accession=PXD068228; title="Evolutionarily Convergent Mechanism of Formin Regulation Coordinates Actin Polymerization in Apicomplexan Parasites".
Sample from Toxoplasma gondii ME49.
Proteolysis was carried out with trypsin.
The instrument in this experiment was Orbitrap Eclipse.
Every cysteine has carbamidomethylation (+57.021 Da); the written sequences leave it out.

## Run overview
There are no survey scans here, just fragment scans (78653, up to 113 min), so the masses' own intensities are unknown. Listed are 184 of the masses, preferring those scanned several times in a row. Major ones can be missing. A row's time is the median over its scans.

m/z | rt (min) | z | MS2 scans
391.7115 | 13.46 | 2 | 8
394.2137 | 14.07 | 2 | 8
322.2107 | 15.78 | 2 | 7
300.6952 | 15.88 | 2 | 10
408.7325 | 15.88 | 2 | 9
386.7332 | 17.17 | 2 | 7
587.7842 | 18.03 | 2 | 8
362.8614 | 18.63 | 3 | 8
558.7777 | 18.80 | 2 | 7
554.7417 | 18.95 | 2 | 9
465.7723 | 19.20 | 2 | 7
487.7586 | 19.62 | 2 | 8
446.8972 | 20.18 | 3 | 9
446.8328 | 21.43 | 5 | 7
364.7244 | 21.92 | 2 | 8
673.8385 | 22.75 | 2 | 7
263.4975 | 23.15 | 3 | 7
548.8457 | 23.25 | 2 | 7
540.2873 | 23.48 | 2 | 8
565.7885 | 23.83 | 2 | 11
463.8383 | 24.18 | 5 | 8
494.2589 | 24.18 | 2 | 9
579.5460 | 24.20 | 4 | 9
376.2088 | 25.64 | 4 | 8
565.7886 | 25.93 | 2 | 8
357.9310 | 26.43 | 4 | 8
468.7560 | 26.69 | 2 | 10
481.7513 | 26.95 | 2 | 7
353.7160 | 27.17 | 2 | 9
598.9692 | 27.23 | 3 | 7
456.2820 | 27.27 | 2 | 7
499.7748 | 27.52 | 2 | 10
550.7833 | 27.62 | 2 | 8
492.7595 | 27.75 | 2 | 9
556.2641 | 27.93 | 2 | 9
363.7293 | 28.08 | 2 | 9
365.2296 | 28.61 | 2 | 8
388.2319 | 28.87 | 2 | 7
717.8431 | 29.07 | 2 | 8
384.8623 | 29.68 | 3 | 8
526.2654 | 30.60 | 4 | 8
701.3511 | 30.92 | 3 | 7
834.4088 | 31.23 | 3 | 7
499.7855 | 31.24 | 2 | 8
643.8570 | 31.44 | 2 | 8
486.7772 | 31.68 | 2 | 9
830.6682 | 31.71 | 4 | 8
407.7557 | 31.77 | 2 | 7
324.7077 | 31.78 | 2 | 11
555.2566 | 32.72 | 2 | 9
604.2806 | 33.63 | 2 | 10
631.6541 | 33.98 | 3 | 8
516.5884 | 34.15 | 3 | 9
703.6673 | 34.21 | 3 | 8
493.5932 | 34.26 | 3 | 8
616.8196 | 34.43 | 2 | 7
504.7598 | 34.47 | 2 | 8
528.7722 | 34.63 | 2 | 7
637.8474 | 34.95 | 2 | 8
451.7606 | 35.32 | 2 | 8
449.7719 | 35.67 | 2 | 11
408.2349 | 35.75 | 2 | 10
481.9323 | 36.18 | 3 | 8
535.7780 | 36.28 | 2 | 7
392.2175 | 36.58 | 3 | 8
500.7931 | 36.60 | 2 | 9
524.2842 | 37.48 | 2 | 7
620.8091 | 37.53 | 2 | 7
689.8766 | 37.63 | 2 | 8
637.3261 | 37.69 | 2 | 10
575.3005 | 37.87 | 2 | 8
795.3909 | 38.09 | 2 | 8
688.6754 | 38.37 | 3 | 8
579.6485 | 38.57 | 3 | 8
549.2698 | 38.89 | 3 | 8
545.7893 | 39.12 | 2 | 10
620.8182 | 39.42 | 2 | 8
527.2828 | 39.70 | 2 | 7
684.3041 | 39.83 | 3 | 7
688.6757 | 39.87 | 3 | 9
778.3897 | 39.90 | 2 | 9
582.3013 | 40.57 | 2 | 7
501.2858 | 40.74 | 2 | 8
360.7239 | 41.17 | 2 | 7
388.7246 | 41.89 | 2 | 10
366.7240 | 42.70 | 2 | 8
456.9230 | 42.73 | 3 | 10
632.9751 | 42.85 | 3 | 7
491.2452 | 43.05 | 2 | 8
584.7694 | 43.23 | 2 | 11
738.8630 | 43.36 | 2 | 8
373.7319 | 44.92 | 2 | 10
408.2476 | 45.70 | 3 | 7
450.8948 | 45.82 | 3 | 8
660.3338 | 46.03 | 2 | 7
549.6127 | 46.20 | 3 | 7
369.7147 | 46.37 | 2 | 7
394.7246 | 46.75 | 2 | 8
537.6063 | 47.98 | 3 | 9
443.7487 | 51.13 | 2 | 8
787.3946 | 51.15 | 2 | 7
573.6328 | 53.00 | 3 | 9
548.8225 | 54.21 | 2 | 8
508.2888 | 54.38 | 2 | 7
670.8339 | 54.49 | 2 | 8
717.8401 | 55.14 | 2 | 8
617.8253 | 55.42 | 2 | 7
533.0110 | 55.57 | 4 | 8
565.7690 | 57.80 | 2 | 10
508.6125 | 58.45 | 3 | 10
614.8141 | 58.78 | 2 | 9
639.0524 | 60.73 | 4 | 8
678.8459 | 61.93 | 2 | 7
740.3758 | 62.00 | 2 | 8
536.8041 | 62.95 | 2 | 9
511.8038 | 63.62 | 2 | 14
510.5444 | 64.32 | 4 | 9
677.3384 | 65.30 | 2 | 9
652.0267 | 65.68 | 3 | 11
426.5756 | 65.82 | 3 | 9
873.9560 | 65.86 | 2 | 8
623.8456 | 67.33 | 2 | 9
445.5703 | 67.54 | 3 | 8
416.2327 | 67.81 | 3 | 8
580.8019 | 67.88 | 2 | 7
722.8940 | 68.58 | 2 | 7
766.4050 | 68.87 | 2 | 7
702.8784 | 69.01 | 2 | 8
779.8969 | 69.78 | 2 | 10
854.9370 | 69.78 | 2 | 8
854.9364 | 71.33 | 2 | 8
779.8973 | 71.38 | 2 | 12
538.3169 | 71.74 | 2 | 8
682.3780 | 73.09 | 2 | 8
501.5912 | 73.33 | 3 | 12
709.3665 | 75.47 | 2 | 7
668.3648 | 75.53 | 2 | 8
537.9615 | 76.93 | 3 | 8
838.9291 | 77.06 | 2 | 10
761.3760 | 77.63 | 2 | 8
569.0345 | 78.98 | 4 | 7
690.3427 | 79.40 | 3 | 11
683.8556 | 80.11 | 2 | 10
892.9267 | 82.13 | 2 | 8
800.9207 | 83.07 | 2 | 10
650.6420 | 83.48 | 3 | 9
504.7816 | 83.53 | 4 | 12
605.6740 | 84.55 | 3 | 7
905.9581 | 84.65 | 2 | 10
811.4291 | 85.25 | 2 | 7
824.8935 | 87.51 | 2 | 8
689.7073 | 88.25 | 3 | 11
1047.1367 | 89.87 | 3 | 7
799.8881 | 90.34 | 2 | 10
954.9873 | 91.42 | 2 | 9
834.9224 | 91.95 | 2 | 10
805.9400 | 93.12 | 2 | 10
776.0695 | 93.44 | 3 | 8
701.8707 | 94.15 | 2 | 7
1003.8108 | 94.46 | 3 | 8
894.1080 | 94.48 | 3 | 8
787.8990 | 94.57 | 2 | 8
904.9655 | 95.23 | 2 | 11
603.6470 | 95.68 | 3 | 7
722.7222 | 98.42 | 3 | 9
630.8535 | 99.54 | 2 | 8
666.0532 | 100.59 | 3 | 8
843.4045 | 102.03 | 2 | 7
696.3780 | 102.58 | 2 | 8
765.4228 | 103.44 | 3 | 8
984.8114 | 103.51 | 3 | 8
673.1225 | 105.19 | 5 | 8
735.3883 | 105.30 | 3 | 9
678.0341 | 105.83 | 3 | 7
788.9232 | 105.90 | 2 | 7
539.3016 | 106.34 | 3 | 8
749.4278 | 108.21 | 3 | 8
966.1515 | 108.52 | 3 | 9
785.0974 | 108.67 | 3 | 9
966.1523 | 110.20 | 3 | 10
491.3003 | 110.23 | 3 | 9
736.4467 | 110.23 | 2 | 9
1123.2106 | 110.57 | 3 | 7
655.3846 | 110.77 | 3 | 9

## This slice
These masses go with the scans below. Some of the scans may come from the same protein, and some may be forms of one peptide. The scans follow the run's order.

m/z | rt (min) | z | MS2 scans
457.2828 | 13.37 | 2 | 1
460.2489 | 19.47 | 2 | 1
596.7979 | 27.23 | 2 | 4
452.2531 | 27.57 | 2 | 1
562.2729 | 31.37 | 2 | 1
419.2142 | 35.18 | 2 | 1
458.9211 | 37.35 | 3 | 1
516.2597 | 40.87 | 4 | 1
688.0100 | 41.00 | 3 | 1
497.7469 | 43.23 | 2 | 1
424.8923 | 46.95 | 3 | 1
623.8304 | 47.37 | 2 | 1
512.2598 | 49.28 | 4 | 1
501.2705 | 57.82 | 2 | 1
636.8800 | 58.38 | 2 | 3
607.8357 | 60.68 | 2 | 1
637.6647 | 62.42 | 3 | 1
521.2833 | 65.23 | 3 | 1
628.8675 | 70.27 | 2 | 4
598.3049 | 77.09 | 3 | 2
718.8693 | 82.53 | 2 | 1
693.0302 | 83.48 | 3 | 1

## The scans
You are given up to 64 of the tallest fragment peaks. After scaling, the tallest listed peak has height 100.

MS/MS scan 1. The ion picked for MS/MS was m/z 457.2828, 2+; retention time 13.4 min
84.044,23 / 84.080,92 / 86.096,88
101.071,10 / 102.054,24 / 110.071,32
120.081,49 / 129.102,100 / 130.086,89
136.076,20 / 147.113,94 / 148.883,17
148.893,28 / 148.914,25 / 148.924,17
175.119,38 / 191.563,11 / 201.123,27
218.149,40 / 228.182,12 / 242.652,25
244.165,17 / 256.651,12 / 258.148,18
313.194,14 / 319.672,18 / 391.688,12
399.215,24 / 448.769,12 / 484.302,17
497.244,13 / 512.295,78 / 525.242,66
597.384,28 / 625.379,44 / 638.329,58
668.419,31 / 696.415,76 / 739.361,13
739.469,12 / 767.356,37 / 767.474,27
Annotation: y1 +K at 147.113; y2 +A at 218.149; b3 +RQN at 399.215; b4 +I at 512.295; b4²⁺ at 256.651; b5 +I at 625.379; b5²⁺ at 313.194; b6 +A at 696.415; y1-H2O at 129.102; y1-NH3 at 130.086; y2-NH3 at 201.123; a4 at 484.302; a5 at 597.384; a6 at 668.419; parent-NH3²⁺ at 448.769; imm. Q-NH3 at 84.044; imm. K-NH3 at 84.080; imm. L/I at 86.096; imm. Q at 101.071
Candidate sequences:
* RQNIIAAK - moderate, 80%
Source protein: T-complex protein 1 subunit delta (TGME49_272910, A0A125YUI8), if the peptide is right

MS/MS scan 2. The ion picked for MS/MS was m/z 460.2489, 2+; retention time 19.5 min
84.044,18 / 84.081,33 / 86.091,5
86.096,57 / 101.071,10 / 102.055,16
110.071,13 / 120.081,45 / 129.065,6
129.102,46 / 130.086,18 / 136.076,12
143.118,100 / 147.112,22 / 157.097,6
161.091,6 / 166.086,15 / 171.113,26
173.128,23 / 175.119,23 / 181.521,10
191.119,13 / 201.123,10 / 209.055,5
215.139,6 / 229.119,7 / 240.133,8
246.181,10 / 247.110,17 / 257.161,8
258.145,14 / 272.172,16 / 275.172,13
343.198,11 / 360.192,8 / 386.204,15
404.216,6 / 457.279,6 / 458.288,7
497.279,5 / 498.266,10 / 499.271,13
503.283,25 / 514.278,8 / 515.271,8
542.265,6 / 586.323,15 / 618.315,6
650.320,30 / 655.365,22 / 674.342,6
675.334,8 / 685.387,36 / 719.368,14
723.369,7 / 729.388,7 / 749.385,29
Annotation: y1 +K at 147.112; y2 +Q at 275.172; y3 +E at 404.216; y4 +V at 503.283; y5 +M[Oxidation] at 650.320; y6 +V at 749.385; b2 +GI at 171.113; y1-H2O at 129.102; y1-NH3 at 130.086; y2-H2O at 257.161; y2-NH3 at 258.145; y3-H2O at 386.204; y5-CH4SO at 586.323; y6-CH4SO at 685.387; b5-H2O at 498.266; a2 at 143.118; imm. E-H2O at 84.044; imm. K-NH3 at 84.081; imm. L/I at 86.096; imm. Q at 101.071; imm. E at 102.055
Candidate sequences:
* GIVM[Oxidation]VEQK - very high, 99%
Source protein: T-complex protein 1 subunit delta (TGME49_272910, A0A125YUI8)

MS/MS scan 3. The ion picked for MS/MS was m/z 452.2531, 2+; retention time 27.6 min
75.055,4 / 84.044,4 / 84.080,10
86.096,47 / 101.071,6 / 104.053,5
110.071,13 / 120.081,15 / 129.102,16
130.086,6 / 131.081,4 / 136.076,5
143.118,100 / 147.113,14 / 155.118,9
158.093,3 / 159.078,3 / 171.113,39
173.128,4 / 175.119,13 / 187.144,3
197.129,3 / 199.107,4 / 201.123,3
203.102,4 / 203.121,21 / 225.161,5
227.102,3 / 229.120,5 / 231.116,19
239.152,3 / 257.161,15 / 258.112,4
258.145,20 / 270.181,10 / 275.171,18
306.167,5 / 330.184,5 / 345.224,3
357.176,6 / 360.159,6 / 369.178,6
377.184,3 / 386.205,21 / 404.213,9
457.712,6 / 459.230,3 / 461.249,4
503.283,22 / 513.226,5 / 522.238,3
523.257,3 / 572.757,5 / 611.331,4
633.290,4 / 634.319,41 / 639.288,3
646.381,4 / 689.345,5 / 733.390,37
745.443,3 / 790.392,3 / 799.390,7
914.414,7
Relative to scan 2, the neutral mass is about 15.99 Da lighter. The peaks in common include that scan's b2, y1, y2, y3 and y4. Shifted by that mass: that scan's y5 to 634.319, y6 to 733.390.
Annotation: y1 +K at 147.113; y2 +Q at 275.171; y3 +E at 404.213; y4 +V at 503.283; y5 +M at 634.319; y6 +V at 733.390; b2 +GI at 171.113; b3 +V at 270.181; y1-H2O at 129.102; y1-NH3 at 130.086; y2-H2O at 257.161; y2-NH3 at 258.145; y3-H2O at 386.205; a2 at 143.118; int(VM-CO) at 203.121; int(VM) at 231.116; int(VMV) at 330.184; int(VEQ) at 357.176; int(MVE) at 360.159; int(VMVE) at 459.230; imm. E-H2O at 84.044; imm. K-NH3 at 84.080; imm. L/I at 86.096; imm. Q at 101.071; imm. M at 104.053
Candidate sequences:
* GIVMVEQK - very high, 99%
Source protein: T-complex protein 1 subunit delta (TGME49_272910, A0A125YUI8)

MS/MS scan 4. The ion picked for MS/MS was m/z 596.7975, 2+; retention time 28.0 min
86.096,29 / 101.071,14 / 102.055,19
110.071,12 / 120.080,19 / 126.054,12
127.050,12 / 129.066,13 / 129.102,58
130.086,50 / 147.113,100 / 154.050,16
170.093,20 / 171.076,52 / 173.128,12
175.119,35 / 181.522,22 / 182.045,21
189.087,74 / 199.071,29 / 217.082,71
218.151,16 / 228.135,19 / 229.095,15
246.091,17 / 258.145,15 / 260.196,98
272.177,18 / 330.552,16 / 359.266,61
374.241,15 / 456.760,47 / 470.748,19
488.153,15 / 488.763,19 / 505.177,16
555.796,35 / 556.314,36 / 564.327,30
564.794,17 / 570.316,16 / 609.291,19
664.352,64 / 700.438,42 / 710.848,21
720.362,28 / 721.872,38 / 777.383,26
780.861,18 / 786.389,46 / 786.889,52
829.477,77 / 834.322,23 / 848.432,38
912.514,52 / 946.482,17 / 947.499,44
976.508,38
Annotation: y1 +K at 147.113; y2 +I at 260.196; y3 +V at 359.266; y6 +NNI at 700.438; y7 +E at 829.477; y8 +M[Oxidation] at 976.508; y8²⁺ at 488.763; b2 +TD at 217.082; b7 at 834.322; y1-H2O at 129.102; y1-NH3 at 130.086; y8-CH4SO at 912.514; y8-CH4SO²⁺ at 456.760; b2-H2O at 199.071; a2 at 189.087; imm. L/I at 86.096; imm. E at 102.055
Candidate sequences:
* TDM[Oxidation]ENNIVIK - very high, 99%
Source protein: T-complex protein 1 subunit delta (TGME49_272910, A0A125YUI8)

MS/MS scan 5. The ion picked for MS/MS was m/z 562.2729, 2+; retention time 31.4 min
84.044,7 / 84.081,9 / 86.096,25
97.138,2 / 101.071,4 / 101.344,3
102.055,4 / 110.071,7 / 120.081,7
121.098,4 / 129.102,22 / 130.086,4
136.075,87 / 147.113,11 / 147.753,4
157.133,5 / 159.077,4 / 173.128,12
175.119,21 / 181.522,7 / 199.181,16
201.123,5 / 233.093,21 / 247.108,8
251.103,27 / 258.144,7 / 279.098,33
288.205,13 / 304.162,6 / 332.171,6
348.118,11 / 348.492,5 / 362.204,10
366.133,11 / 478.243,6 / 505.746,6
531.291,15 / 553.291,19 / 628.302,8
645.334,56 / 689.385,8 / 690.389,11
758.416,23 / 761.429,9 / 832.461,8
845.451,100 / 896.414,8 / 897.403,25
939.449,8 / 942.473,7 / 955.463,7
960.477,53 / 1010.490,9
Annotation: y1 +R at 175.119; y2 +I at 288.205; y4 +NE at 531.291; y5 +N at 645.334; y6 +L at 758.416; y7 +S at 845.451; y8 +D at 960.477; b2 +YD at 279.098; b3 +S at 366.133; y5-NH3 at 628.302; y8-H2O at 942.473; b3-H2O at 348.118; a2 at 251.103; int(SL-CO) at 173.128; int(SL) at 201.123; imm. E-H2O at 84.044; imm. L/I at 86.096; imm. E at 102.055; imm. Y at 136.075
Candidate sequences:
* YDSLNNEIR - very high, 99%
Source protein: Transmembrane protein (TGME49_264740, S8GH62)

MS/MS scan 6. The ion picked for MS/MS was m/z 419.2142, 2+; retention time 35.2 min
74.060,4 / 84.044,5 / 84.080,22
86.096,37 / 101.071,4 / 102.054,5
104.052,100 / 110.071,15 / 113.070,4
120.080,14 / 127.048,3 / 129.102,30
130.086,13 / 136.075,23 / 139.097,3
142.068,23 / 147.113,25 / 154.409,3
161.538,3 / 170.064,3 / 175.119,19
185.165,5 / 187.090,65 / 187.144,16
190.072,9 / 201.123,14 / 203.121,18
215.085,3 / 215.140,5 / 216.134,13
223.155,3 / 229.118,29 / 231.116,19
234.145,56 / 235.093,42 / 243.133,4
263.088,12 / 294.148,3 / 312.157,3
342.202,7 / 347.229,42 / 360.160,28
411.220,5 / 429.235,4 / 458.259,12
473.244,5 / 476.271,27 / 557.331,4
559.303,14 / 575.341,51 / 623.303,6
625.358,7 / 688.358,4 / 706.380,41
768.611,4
Annotation: y1 +K at 147.113; y2 +S at 234.145; y3 +L at 347.229; y4 +E at 476.271; y5 +V at 575.341; y6 +M at 706.380; b2 +MM at 263.088; y1-H2O at 129.102; y1-NH3 at 130.086; y2-H2O at 216.134; y4-H2O at 458.259; y5-H2O at 557.331; a2 at 235.093; int(LS) at 201.123; int(MV-CO) at 203.121; int(EL-CO) at 215.140; int(VE) at 229.118; int(MV) at 231.116; int(EL) at 243.133; int(VEL) at 342.202; int(MVE) at 360.160; int(VELS) at 429.235; int(MVEL) at 473.244; imm. E-H2O at 84.044; imm. K-NH3 at 84.080; imm. L/I at 86.096; imm. E at 102.054; imm. M at 104.052
Candidate sequences:
* MMVELSK - very high, 99%
Source protein: T-complex protein 1 subunit delta (TGME49_272910, A0A125YUI8)

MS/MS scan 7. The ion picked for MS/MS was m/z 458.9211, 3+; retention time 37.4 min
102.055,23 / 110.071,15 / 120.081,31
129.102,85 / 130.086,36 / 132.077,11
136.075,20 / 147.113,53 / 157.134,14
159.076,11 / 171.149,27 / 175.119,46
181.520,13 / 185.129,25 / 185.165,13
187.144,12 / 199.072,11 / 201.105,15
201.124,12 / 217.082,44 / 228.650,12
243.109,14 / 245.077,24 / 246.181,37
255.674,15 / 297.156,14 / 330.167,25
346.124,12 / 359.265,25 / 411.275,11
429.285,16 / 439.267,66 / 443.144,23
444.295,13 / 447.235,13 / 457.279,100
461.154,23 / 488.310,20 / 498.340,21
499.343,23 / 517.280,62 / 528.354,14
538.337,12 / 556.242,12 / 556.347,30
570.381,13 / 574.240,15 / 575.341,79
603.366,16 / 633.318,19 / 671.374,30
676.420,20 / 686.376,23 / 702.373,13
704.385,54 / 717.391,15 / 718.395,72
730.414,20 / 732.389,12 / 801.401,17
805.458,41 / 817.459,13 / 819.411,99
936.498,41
Annotation: y1 +K at 147.113; y2 +V at 246.181; y3 +L at 359.265; y4 +E at 488.310; y5 +S at 575.341; y6 +E at 704.385; y7 +D at 819.411; b5 at 457.279; b6 +V at 556.347; b7 +D at 671.374; y1-H2O at 129.102; y1-NH3 at 130.086; y6-H2O at 686.376; y7-H2O at 801.401; b5-H2O at 439.267; b6-H2O at 538.337; a5 at 429.285; a6 at 528.354; int(SEL) at 330.167; int(ESE) at 346.124; int(DESE) at 461.154; imm. E at 102.055
Candidate sequences:
* KLGGTVDESELVK - very high, 99%
Source protein: T-complex protein 1 subunit delta (TGME49_272910, A0A125YUI8)

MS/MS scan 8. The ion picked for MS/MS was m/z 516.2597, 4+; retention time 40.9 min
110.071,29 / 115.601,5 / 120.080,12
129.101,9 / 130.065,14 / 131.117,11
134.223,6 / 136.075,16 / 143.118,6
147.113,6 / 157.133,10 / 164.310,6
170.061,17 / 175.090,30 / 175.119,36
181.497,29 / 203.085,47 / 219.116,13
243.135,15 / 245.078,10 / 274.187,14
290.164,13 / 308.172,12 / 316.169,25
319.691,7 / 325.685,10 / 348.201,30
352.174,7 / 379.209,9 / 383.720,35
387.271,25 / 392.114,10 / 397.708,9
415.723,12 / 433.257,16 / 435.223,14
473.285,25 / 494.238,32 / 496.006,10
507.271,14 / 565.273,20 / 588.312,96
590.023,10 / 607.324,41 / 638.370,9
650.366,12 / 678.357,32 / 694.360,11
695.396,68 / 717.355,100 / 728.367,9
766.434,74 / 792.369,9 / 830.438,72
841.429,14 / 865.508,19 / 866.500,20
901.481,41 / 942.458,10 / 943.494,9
Annotation: y1 +R at 175.119; y2 +V at 274.187; y3 +I at 387.271; y6 +GGH at 638.370; y6²⁺ at 319.691; y7 +G at 695.396; y7²⁺ at 348.201; y8 +A at 766.434; y8²⁺ at 383.720; y9 +V at 865.508; y9²⁺ at 433.257; b3 +LGH at 308.172; b4 +A at 379.209; b5 +D at 494.238; b6 +L at 607.324; b7 +A at 678.357; b3-H2O at 290.164; a2 at 143.118; a7 at 650.366; int(DEM[Oxidation]) at 392.114; imm. H at 110.071
Candidate sequences:
* LGHADLAQDEM[Oxidation]VAGGGHIVR - very high, 99%
Source protein: T-complex protein 1 subunit delta (TGME49_272910, A0A125YUI8)

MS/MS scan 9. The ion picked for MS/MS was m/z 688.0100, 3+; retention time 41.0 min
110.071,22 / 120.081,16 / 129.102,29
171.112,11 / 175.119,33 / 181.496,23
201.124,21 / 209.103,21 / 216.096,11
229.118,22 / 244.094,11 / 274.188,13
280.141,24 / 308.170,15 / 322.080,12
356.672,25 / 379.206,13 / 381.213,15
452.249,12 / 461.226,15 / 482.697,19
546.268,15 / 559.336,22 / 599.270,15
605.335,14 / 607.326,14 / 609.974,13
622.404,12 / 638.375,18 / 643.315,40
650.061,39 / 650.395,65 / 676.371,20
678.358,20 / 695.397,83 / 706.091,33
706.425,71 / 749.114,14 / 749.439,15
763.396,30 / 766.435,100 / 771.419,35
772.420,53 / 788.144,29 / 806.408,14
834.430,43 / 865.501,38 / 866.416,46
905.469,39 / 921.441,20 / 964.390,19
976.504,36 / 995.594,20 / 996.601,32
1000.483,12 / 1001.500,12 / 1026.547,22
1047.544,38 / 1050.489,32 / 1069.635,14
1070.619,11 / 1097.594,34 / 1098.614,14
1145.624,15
The same neutral mass as scan 8, in a different charge state and at about the same time. The peaks in common include scan 8's b6, b7, y1, y2, y6, y7, y8 and y9.
Annotation: y1 +R at 175.119; y2 +V at 274.188; y6 at 638.375; y7 +G at 695.397; y8 +A at 766.435; y9 +V at 865.501; b2 +LG at 171.112; b3 +H at 308.170; b4 +A at 379.206; b6 +DL at 607.326; b7 +A at 678.358; b8 +Q at 806.408; b9 +D at 921.441; b9²⁺ at 461.226; b10 +E at 1050.489; b11²⁺ +M[Oxidation] at 599.270; imm. H at 110.071
Candidate sequences:
* LGHADLAQDEM[Oxidation]VAGGGHIVR - very high, 99%
Source protein: T-complex protein 1 subunit delta (TGME49_272910, A0A125YUI8)
Likely also present: EVVAAAASAASSAAAK, charge 2, m/z 687.87; its peaks: b2 at 229.118; y9 at 763.396; y10 at 834.430; y11 at 905.469; y12 at 976.504; y13 at 1047.544

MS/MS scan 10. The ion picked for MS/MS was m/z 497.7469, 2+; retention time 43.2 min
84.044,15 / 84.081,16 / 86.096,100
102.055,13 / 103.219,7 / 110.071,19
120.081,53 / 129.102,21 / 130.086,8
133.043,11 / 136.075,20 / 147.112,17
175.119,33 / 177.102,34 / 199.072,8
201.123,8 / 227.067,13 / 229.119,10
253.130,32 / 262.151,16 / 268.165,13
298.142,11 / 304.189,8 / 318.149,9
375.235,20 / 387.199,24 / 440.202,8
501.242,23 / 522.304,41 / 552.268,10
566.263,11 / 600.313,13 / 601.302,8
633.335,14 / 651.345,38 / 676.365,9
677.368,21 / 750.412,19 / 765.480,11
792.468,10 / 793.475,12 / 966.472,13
Annotation: y1 +R at 175.119; y2 +S at 262.151; y3 +I at 375.235; y4 +F at 522.304; y5 +E at 651.345; y6 +V at 750.412; y5-H2O at 633.335; b2-H2O at 227.067; a1 at 102.055; int(IS) at 201.123; int(VE) at 229.119; imm. E-H2O at 84.044; imm. L/I at 86.096; imm. F at 120.081
Candidate sequences:
* EDVEFISR - very high, 99%
Source protein: T-complex protein 1 subunit delta (TGME49_272910, A0A125YUI8)

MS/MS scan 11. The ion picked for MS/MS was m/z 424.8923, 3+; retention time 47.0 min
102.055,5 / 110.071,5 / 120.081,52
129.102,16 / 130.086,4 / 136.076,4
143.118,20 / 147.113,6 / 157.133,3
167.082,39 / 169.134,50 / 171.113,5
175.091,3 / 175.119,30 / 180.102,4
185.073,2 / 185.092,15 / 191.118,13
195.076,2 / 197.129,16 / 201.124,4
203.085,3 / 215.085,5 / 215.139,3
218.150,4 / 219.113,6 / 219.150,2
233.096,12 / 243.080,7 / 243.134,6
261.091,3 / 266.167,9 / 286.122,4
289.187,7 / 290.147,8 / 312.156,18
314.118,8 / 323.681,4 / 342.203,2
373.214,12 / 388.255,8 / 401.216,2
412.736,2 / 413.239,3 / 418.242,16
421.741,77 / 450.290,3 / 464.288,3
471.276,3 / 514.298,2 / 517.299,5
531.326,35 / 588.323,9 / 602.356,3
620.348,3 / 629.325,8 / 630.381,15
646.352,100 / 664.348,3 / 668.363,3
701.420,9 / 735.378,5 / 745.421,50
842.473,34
Annotation: y1 +R at 175.119; y2 +D at 290.147; y3 +K at 418.242; y4 +L at 531.326; y4²⁺ at 266.167; y5 +D at 646.352; y5²⁺ at 323.681; y6 +V at 745.421; y6²⁺ at 373.214; y7 +P at 842.473; y7²⁺ at 421.741; y8²⁺ +V at 471.276; b2 +EM at 261.091; y3-NH3 at 401.216; y4-NH3 at 514.298; y5-NH3 at 629.325; y7-H2O²⁺ at 412.736; b2-H2O at 243.080; b3-H2O at 314.118; a1 at 102.055; a2 at 233.096; int(AV-CO) at 143.118; int(VP-CO) at 169.134; int(AV) at 171.113; int(MA-CO) at 175.091; int(VP) at 197.129; int(MA) at 203.085; int(PVD) at 312.156; int(PVDLKD) at 668.363
Candidate sequences:
* EMAVPVDLKDR - very high, 99%
Source protein: T-complex protein 1 subunit delta (TGME49_272910, A0A125YUI8)

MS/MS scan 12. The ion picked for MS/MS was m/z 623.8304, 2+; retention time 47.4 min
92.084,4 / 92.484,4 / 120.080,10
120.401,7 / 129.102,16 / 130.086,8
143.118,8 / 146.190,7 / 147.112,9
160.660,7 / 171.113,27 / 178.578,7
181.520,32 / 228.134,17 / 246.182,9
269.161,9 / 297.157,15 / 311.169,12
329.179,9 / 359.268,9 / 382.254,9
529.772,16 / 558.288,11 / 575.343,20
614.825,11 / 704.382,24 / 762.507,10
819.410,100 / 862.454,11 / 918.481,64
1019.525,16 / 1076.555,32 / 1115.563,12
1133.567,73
Compared with scan 7, this peptide measures about 128.10 Da lighter. Shared peaks include scan 7's y1, y2, y3, y5, y6 and y7. Shifted by that mass: scan 7's b5 to 329.179 (b4 here).
Annotation: y1 +K at 147.112; y2 +V at 246.182; y3 +L at 359.268; y5 +SE at 575.343; y6 +E at 704.382; y7 +D at 819.410; y8 +V at 918.481; y9 +T at 1019.525; y10 +G at 1076.555; y11 +G at 1133.567; b2 +LG at 171.113; b3 +G at 228.134; b4 +T at 329.179; y1-H2O at 129.102; y1-NH3 at 130.086; y10-H2O²⁺ at 529.772; y11-H2O at 1115.563; y11-H2O²⁺ at 558.288; b4-H2O at 311.169; a2 at 143.118; parent-H2O²⁺ at 614.825
Candidate sequences:
* LGGTVDESELVK - very high, 99%
Source protein: T-complex protein 1 subunit delta (TGME49_272910, A0A125YUI8)

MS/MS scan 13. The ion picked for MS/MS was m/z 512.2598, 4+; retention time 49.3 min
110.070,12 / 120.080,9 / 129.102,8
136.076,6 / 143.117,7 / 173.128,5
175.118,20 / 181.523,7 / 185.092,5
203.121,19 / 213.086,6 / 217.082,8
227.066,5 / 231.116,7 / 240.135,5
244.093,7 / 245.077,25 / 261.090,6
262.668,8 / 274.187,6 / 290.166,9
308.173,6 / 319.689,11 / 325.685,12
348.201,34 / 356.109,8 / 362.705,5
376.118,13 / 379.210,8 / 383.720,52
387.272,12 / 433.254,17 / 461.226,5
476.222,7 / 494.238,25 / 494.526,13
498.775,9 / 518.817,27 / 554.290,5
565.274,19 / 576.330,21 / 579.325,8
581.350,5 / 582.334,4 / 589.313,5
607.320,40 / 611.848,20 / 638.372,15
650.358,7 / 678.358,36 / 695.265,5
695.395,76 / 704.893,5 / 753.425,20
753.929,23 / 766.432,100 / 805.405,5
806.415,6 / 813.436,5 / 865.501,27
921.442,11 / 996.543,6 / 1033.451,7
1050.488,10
Against scan 9, this peptide measures about 16.00 Da lighter. Shared peaks include scan 9's b9²⁺, b10, y1, y2, y6, y7, y8 and y9.
Annotation: y1 +R at 175.118; y2 +V at 274.187; y3 +I at 387.272; y4²⁺ +H at 262.668; y5 +G at 581.350; y6 +G at 638.372; y6²⁺ at 319.689; y7 +G at 695.395; y7²⁺ at 348.201; y8 +A at 766.432; y8²⁺ at 383.720; y9 +V at 865.501; y9²⁺ at 433.254; y10 +M at 996.543; y10²⁺ at 498.775; b3 +LGH at 308.173; b4 +A at 379.210; b5 +D at 494.238; b6 +L at 607.320; b7 +A at 678.358; b8 +Q at 806.415; b9 +D at 921.442; b9²⁺ at 461.226; b10 +E at 1050.488; y11-H2O²⁺ at 554.290; b3-H2O at 290.166; b5-H2O at 476.222; b6-H2O at 589.313; b10-NH3 at 1033.451; a2 at 143.117; a6 at 579.325; a7 at 650.358; int(MV-CO) at 203.121; int(DE-CO) at 217.082; int(DE-H2O) at 227.066; int(MV) at 231.116; int(QD) at 244.093; int(DE) at 245.077; int(EM) at 261.090; int(DEM) at 376.118; imm. H at 110.070
Candidate sequences:
* LGHADLAQDEMVAGGGHIVR - very high, 99%
Source protein: T-complex protein 1 subunit delta (TGME49_272910, A0A125YUI8)

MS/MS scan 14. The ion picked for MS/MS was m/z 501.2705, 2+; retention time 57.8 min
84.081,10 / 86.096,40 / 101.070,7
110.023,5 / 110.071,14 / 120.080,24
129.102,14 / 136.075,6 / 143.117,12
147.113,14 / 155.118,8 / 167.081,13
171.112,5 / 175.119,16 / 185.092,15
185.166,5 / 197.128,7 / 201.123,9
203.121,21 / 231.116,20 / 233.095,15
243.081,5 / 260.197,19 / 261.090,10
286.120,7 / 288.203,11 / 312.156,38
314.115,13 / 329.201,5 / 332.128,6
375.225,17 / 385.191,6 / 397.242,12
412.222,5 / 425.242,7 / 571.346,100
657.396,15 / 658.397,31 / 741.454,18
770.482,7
Relative to scan 11, the neutral mass is about 271.13 Da lighter. The peaks in common include scan 11's b2. Shifted by that mass: that scan's y3 to 147.113 (y1 here), y4 to 260.197 (y2 here), y5 to 375.225 (y3 here), y7 to 571.346 (y5 here).
Annotation: y1 +K at 147.113; y2 +L at 260.197; y3 +D at 375.225; y5 +PV at 571.346; y7 +AV at 741.454; b2 +EM at 261.090; b3 +A at 332.128; y1-H2O at 129.102; b2-H2O at 243.081; b3-H2O at 314.115; a2 at 233.095; int(AV-CO) at 143.117; int(AV) at 171.112; int(VP) at 197.128; int(PVD) at 312.156; int(PVDL) at 425.242; imm. K-NH3 at 84.081; imm. L/I at 86.096
Candidate sequences:
* EMAVPVDLK - very high, 99%
Source protein: T-complex protein 1 subunit delta (TGME49_272910, A0A125YUI8)

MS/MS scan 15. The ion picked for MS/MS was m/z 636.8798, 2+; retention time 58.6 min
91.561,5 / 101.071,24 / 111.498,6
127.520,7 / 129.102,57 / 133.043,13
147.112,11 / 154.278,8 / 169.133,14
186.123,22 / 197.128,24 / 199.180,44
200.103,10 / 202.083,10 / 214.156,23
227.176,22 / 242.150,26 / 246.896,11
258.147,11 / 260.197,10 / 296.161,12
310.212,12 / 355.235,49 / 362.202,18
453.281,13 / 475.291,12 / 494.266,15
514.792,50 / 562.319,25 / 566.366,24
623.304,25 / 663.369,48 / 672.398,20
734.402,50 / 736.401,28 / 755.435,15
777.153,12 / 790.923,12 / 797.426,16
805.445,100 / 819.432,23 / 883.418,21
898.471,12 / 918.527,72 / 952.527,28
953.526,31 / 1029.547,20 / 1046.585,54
Annotation: y1 +K at 147.112; y3 +QS at 362.202; y4 +L at 475.291; y5 +S at 562.319; y6 +T at 663.369; y7 +A at 734.402; y8 +A at 805.445; y9 +I at 918.527; y10 +Q at 1046.585; b2 +LI at 227.176; b3 +Q at 355.235; y1-H2O at 129.102; y10-NH3 at 1029.547; y10-H2O²⁺ at 514.792; a2 at 199.180; int(IQ-CO) at 214.156; int(IQ) at 242.150; imm. Q at 101.071
Candidate sequences:
* LIQIAATSLQSK - very high, 99%
Source protein: T-complex protein 1 subunit delta (TGME49_272910, A0A125YUI8)

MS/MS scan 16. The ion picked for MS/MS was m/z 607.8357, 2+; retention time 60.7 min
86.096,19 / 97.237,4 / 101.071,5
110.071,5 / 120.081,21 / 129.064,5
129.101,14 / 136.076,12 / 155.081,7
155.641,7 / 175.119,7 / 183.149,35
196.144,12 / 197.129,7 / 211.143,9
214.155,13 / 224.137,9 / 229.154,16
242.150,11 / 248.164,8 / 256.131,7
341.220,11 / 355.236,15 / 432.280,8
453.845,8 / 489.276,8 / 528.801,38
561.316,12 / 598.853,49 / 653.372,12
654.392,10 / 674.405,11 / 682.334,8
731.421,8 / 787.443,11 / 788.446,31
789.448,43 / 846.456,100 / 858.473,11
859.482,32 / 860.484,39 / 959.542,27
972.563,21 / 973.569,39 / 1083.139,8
Annotation: y2 +TK at 248.164; y4 +AL at 432.280; y6 +EL at 674.405; y7 +D at 789.448; y8 +G at 846.456; y9 +I at 959.542; y10²⁺ +P at 528.801; b3 +TGP at 256.131; y1-H2O at 129.101; imm. L/I at 86.096
Candidate sequences:
* TGPIGDELALTK - very high, 99%
Source protein: Transmembrane protein (TGME49_264740, S8GH62)

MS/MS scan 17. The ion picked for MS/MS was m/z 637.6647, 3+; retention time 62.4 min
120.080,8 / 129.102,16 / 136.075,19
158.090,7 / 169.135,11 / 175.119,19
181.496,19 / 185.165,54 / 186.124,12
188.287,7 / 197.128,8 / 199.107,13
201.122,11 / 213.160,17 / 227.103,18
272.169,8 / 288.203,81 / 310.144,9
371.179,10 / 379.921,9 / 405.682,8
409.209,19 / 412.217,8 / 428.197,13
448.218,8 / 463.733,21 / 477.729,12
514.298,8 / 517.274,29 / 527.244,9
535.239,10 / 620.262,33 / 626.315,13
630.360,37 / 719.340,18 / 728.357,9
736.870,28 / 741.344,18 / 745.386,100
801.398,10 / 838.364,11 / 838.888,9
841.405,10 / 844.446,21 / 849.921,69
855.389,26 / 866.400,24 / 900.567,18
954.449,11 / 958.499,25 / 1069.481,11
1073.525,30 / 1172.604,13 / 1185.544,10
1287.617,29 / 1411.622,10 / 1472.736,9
Annotation: y1 +R at 175.119; y2 +I at 288.203; y4 +ND at 517.274; y5 +L at 630.360; y6 +D at 745.386; y7 +V at 844.446; y8 +N at 958.499; y9 +D at 1073.525; y10 +V at 1172.604; y11 +D at 1287.617; y13 +GK at 1472.736; y13²⁺ at 736.870; y14²⁺ +E at 801.398; y15²⁺ +P at 849.921; b2 +VL at 213.160; y1-NH3 at 158.090; y6-NH3 at 728.357; y15-NH3²⁺ at 841.405; a2 at 185.165; int(GK) at 186.124; int(PE-CO) at 199.107; int(PE) at 227.103; int(PEGK) at 412.217; int(PEGKD) at 527.244; int(PEGKDV) at 626.315
Candidate sequences:
* VLPEGKDVDNVDLNDIR - very high, 99%
Source protein: T-complex protein 1 subunit delta (TGME49_272910, A0A125YUI8)

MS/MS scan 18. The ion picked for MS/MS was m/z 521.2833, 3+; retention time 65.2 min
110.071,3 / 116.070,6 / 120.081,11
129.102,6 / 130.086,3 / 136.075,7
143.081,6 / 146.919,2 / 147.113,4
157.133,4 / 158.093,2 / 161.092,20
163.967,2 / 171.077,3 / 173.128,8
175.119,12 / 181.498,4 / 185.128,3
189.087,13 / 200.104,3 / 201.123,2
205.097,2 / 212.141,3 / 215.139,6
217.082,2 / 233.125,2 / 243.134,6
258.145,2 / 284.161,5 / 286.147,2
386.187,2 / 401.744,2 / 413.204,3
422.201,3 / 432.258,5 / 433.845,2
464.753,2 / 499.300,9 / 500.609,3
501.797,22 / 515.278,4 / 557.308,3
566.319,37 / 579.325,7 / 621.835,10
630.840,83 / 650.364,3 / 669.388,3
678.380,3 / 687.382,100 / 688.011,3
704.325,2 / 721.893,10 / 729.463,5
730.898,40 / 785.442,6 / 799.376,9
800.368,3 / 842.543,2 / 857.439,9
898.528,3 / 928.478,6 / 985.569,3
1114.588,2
Annotation: y1 +R at 175.119; y4 +PVQ at 499.300; y8²⁺ at 501.797; y9²⁺ +E at 566.319; y10²⁺ +E at 630.840; y11²⁺ +L at 687.382; y12²⁺ +S at 730.898; b2 +TS at 189.087; y1-NH3 at 158.093; y6-NH3 at 785.442; y7-NH3 at 898.528; y8-NH3 at 985.569; y9-H2O²⁺ at 557.308; y10-H2O²⁺ at 621.835; y11-H2O²⁺ at 678.380; y12-H2O²⁺ at 721.893; b2-H2O at 171.077; b3-H2O at 284.161; b4-H2O at 413.204; a2 at 161.092; parent-H2O³⁺ at 515.278; int(SL-CO) at 173.128; int(SL) at 201.123; int(LE-CO) at 215.139; int(ES) at 217.082; int(LE) at 243.134; imm. F at 120.081
Candidate sequences:
* TSLEESLFRPVQR - very high, 99%
Source protein: Transmembrane protein (TGME49_264740, S8GH62)

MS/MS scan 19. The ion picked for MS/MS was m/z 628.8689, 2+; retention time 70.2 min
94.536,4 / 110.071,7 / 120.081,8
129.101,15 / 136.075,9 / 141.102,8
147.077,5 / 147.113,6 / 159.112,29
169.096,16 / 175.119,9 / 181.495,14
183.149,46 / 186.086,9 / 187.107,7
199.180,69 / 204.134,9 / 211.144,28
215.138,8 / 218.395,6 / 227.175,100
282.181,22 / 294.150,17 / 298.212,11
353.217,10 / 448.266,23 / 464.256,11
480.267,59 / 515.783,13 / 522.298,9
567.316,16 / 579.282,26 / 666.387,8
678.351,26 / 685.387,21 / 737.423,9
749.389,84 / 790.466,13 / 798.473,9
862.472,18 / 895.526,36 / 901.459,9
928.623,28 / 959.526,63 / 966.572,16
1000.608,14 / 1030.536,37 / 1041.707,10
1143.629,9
Annotation: y1 +K at 147.113; y2 +M[Oxidation] at 294.150; y4 +AV at 464.256; y5 +D at 579.282; y6 +V at 678.351; y7 +A at 749.389; y8 +I at 862.472; y9 +P at 959.526; y9²⁺ at 480.267; y10²⁺ +A at 515.783; b2 +LL at 227.175; b3 +A at 298.212; y1-H2O at 129.101; y7-CH4SO at 685.387; y8-CH4SO at 798.473; y9-CH4SO at 895.526; y9-CH4SO²⁺ at 448.266; a2 at 199.180; int(AP-CO) at 141.102; int(AP) at 169.096; int(PI-CO) at 183.149; int(PI) at 211.144; int(LAP) at 282.181; int(APIA) at 353.217; int(PIAVDA) at 567.316
Candidate sequences:
* LLAPIAVDAVM[Oxidation]K - very high, 99%
Source protein: T-complex protein 1 subunit delta (TGME49_272910, A0A125YUI8)

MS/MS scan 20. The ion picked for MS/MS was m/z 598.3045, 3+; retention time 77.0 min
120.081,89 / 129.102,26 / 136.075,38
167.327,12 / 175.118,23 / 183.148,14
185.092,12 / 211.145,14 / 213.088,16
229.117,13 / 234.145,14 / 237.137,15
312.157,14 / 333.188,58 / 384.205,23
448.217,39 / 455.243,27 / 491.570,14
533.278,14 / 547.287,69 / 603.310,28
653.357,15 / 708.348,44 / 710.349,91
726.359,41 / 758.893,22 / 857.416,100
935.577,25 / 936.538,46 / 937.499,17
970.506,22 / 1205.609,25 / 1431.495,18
Annotation: y1 +R at 175.118; y3 +GT at 333.188; y4 +D at 448.217; y5 +V at 547.287; y6 +Y at 710.349; y7 +F at 857.416; y8 +L at 970.506; b2 +VH at 237.137; b3 +F at 384.205; b4 +A at 455.243; b7 +PSS at 726.359; b7-H2O at 708.348; b10-H2O²⁺ at 533.278; int(PL-CO) at 183.148; int(PS) at 185.092; int(PL) at 211.145; imm. F at 120.081; imm. Y at 136.075
Candidate sequences:
* VHFAPSSPLFYVDGTR - very high, 99%
Source protein: Transmembrane protein (TGME49_264740, S8GH62)

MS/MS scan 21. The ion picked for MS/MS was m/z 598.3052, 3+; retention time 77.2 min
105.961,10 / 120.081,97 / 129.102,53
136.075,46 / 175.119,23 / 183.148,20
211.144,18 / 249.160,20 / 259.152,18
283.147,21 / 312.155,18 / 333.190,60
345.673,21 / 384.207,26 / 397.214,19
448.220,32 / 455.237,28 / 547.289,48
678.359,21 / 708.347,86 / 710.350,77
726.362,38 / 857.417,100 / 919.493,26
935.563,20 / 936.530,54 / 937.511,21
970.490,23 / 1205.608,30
Same precursor as scan 20 and at about the same time. Recurring here: that scan's b7, y1, y3, y4, y5, y6, y7 and y8.
Annotation: y1 +R at 175.119; y3 +GT at 333.190; y4 +D at 448.220; y5 +V at 547.289; y6 +Y at 710.350; y7 +F at 857.417; y8 +L at 970.490; b3 +VHF at 384.207; b4 +A at 455.237; b7 +PSS at 726.362; b7-H2O at 708.347; int(PL-CO) at 183.148; int(PL) at 211.144; imm. F at 120.081; imm. Y at 136.075
Candidate sequences:
* VHFAPSSPLFYVDGTR - very high, 99%
Source protein: Transmembrane protein (TGME49_264740, S8GH62)

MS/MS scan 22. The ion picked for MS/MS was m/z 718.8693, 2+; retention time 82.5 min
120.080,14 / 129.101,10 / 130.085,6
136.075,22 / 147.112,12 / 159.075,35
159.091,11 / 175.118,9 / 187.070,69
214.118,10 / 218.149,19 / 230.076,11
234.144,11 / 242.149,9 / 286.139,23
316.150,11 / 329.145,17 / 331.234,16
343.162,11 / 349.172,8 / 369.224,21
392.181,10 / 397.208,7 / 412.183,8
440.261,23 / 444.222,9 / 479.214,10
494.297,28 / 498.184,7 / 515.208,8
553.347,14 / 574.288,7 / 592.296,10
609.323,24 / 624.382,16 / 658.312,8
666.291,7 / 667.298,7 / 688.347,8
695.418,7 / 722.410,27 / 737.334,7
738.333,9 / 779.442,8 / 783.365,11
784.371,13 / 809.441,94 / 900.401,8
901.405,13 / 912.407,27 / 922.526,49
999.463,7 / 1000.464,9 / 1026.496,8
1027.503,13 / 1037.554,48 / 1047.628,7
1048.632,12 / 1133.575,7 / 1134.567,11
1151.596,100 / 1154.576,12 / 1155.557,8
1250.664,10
Annotation: y1 +K at 147.112; y2 +A at 218.149; y3 +L at 331.234; y4 +Y at 494.297; y5 +D at 609.323; y6 +L at 722.410; y7 +S at 809.441; y8 +L at 922.526; y9 +D at 1037.554; y10 +N at 1151.596; y11 +V at 1250.664; b2 +DA at 187.070; b3 +V at 286.139; b5 +ND at 515.208; y1-H2O at 129.101; y1-NH3 at 130.085; y5-NH3 at 592.296; y10-H2O at 1133.575; y10-NH3 at 1134.567; b5-NH3 at 498.184; a2 at 159.075; int(VN) at 214.118; int(ND) at 230.076; int(DLS) at 316.150; int(VND) at 329.145; int(NDL) at 343.162; int(LDY) at 392.181; int(SLDY) at 479.214; imm. Y at 136.075
Candidate sequences:
* DAVNDLSLDYLAK - very high, 99%
Source protein: T-complex protein 1 subunit delta (TGME49_272910, A0A125YUI8)
Likely also present: LLNQPNVYALGDCAAIAPPR, charge 3, m/z 718.38; its peaks: y1 at 175.118; y3 at 369.224; y4 at 440.261; y5 at 553.347; y6 at 624.382; y7 at 695.418; b7 at 779.442; y10 at 1027.503

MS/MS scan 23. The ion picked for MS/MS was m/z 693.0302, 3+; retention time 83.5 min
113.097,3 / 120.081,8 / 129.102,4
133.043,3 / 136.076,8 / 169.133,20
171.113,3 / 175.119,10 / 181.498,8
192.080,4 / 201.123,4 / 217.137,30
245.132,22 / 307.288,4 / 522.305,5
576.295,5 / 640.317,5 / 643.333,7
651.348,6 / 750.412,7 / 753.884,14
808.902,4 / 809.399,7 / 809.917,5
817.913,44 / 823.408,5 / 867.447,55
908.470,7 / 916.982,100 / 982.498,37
Relative to scan 10, this peptide measures about 1082.59 Da heavier. Recurring here: that scan's y1, y4, y5 and y6.
Annotation: y1 +R at 175.119; y4 +FIS at 522.305; y5 +E at 651.348; y6 +V at 750.412; y10²⁺ at 640.317; y12²⁺ +NI at 753.884; y13²⁺ +Q at 817.913; y14²⁺ +V at 867.447; y15²⁺ +V at 916.982; y16²⁺ +M at 982.498; b2 +IM at 245.132; b15²⁺ at 908.470; y13-H2O²⁺ at 808.902; y13-NH3²⁺ at 809.399; a2 at 217.137; int(IS) at 201.123; imm. F at 120.081
Candidate sequences:
* IMVVQNIEREDVEFISR - very high, 99%
Source protein: T-complex protein 1 subunit delta (TGME49_272910, A0A125YUI8)

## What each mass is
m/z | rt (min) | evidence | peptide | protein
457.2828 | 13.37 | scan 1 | RQNIIAAK (uncertain) | T-complex protein 1 subunit delta (A0A125YUI8), if the peptide is right
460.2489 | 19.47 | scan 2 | GIVM[Oxidation]VEQK | T-complex protein 1 subunit delta (A0A125YUI8)
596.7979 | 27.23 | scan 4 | TDM[Oxidation]ENNIVIK | T-complex protein 1 subunit delta (A0A125YUI8)
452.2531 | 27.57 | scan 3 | GIVMVEQK | T-complex protein 1 subunit delta (A0A125YUI8)
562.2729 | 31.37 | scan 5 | YDSLNNEIR | Transmembrane protein (S8GH62)
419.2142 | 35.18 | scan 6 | MMVELSK | T-complex protein 1 subunit delta (A0A125YUI8)
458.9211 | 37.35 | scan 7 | KLGGTVDESELVK | T-complex protein 1 subunit delta (A0A125YUI8)
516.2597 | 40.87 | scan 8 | LGHADLAQDEM[Oxidation]VAGGGHIVR | T-complex protein 1 subunit delta (A0A125YUI8)
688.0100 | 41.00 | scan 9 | LGHADLAQDEM[Oxidation]VAGGGHIVR | T-complex protein 1 subunit delta (A0A125YUI8)
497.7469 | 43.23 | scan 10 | EDVEFISR | T-complex protein 1 subunit delta (A0A125YUI8)
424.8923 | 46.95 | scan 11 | EMAVPVDLKDR | T-complex protein 1 subunit delta (A0A125YUI8)
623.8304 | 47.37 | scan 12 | LGGTVDESELVK | T-complex protein 1 subunit delta (A0A125YUI8)
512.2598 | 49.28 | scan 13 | LGHADLAQDEMVAGGGHIVR | T-complex protein 1 subunit delta (A0A125YUI8)
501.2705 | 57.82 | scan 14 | EMAVPVDLK | T-complex protein 1 subunit delta (A0A125YUI8)
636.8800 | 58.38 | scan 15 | LIQIAATSLQSK | T-complex protein 1 subunit delta (A0A125YUI8)
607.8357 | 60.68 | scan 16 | TGPIGDELALTK | Transmembrane protein (S8GH62)
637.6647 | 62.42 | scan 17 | VLPEGKDVDNVDLNDIR | T-complex protein 1 subunit delta (A0A125YUI8)
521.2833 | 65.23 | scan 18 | TSLEESLFRPVQR | Transmembrane protein (S8GH62)
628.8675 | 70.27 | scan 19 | LLAPIAVDAVM[Oxidation]K | T-complex protein 1 subunit delta (A0A125YUI8)
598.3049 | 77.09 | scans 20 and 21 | VHFAPSSPLFYVDGTR | Transmembrane protein (S8GH62)
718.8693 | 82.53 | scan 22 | DAVNDLSLDYLAK | T-complex protein 1 subunit delta (A0A125YUI8)
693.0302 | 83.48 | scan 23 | IMVVQNIEREDVEFISR | T-complex protein 1 subunit delta (A0A125YUI8)

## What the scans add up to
- Scans 2, 3, 4, 6, 7, 8, 9, 10, 11, 12, 13, 14, 15, 17, 19, 22 and 23: 14 peptides of T-complex protein 1 subunit delta (TGME49_272910, A0A125YUI8). These scans cover residues 90-96, 150-160, 163-174, 182-210, 214-234, 262-271, 311-323, 326-342 and 360-379 of its 542 residues. Scan 1 may belong here too.
- Scans 5, 16, 18, 20 and 21: 4 peptides of Transmembrane protein (TGME49_264740, S8GH62). These scans cover residues 190-202, 469-480, 647-662 and 735-743 of its 878 residues.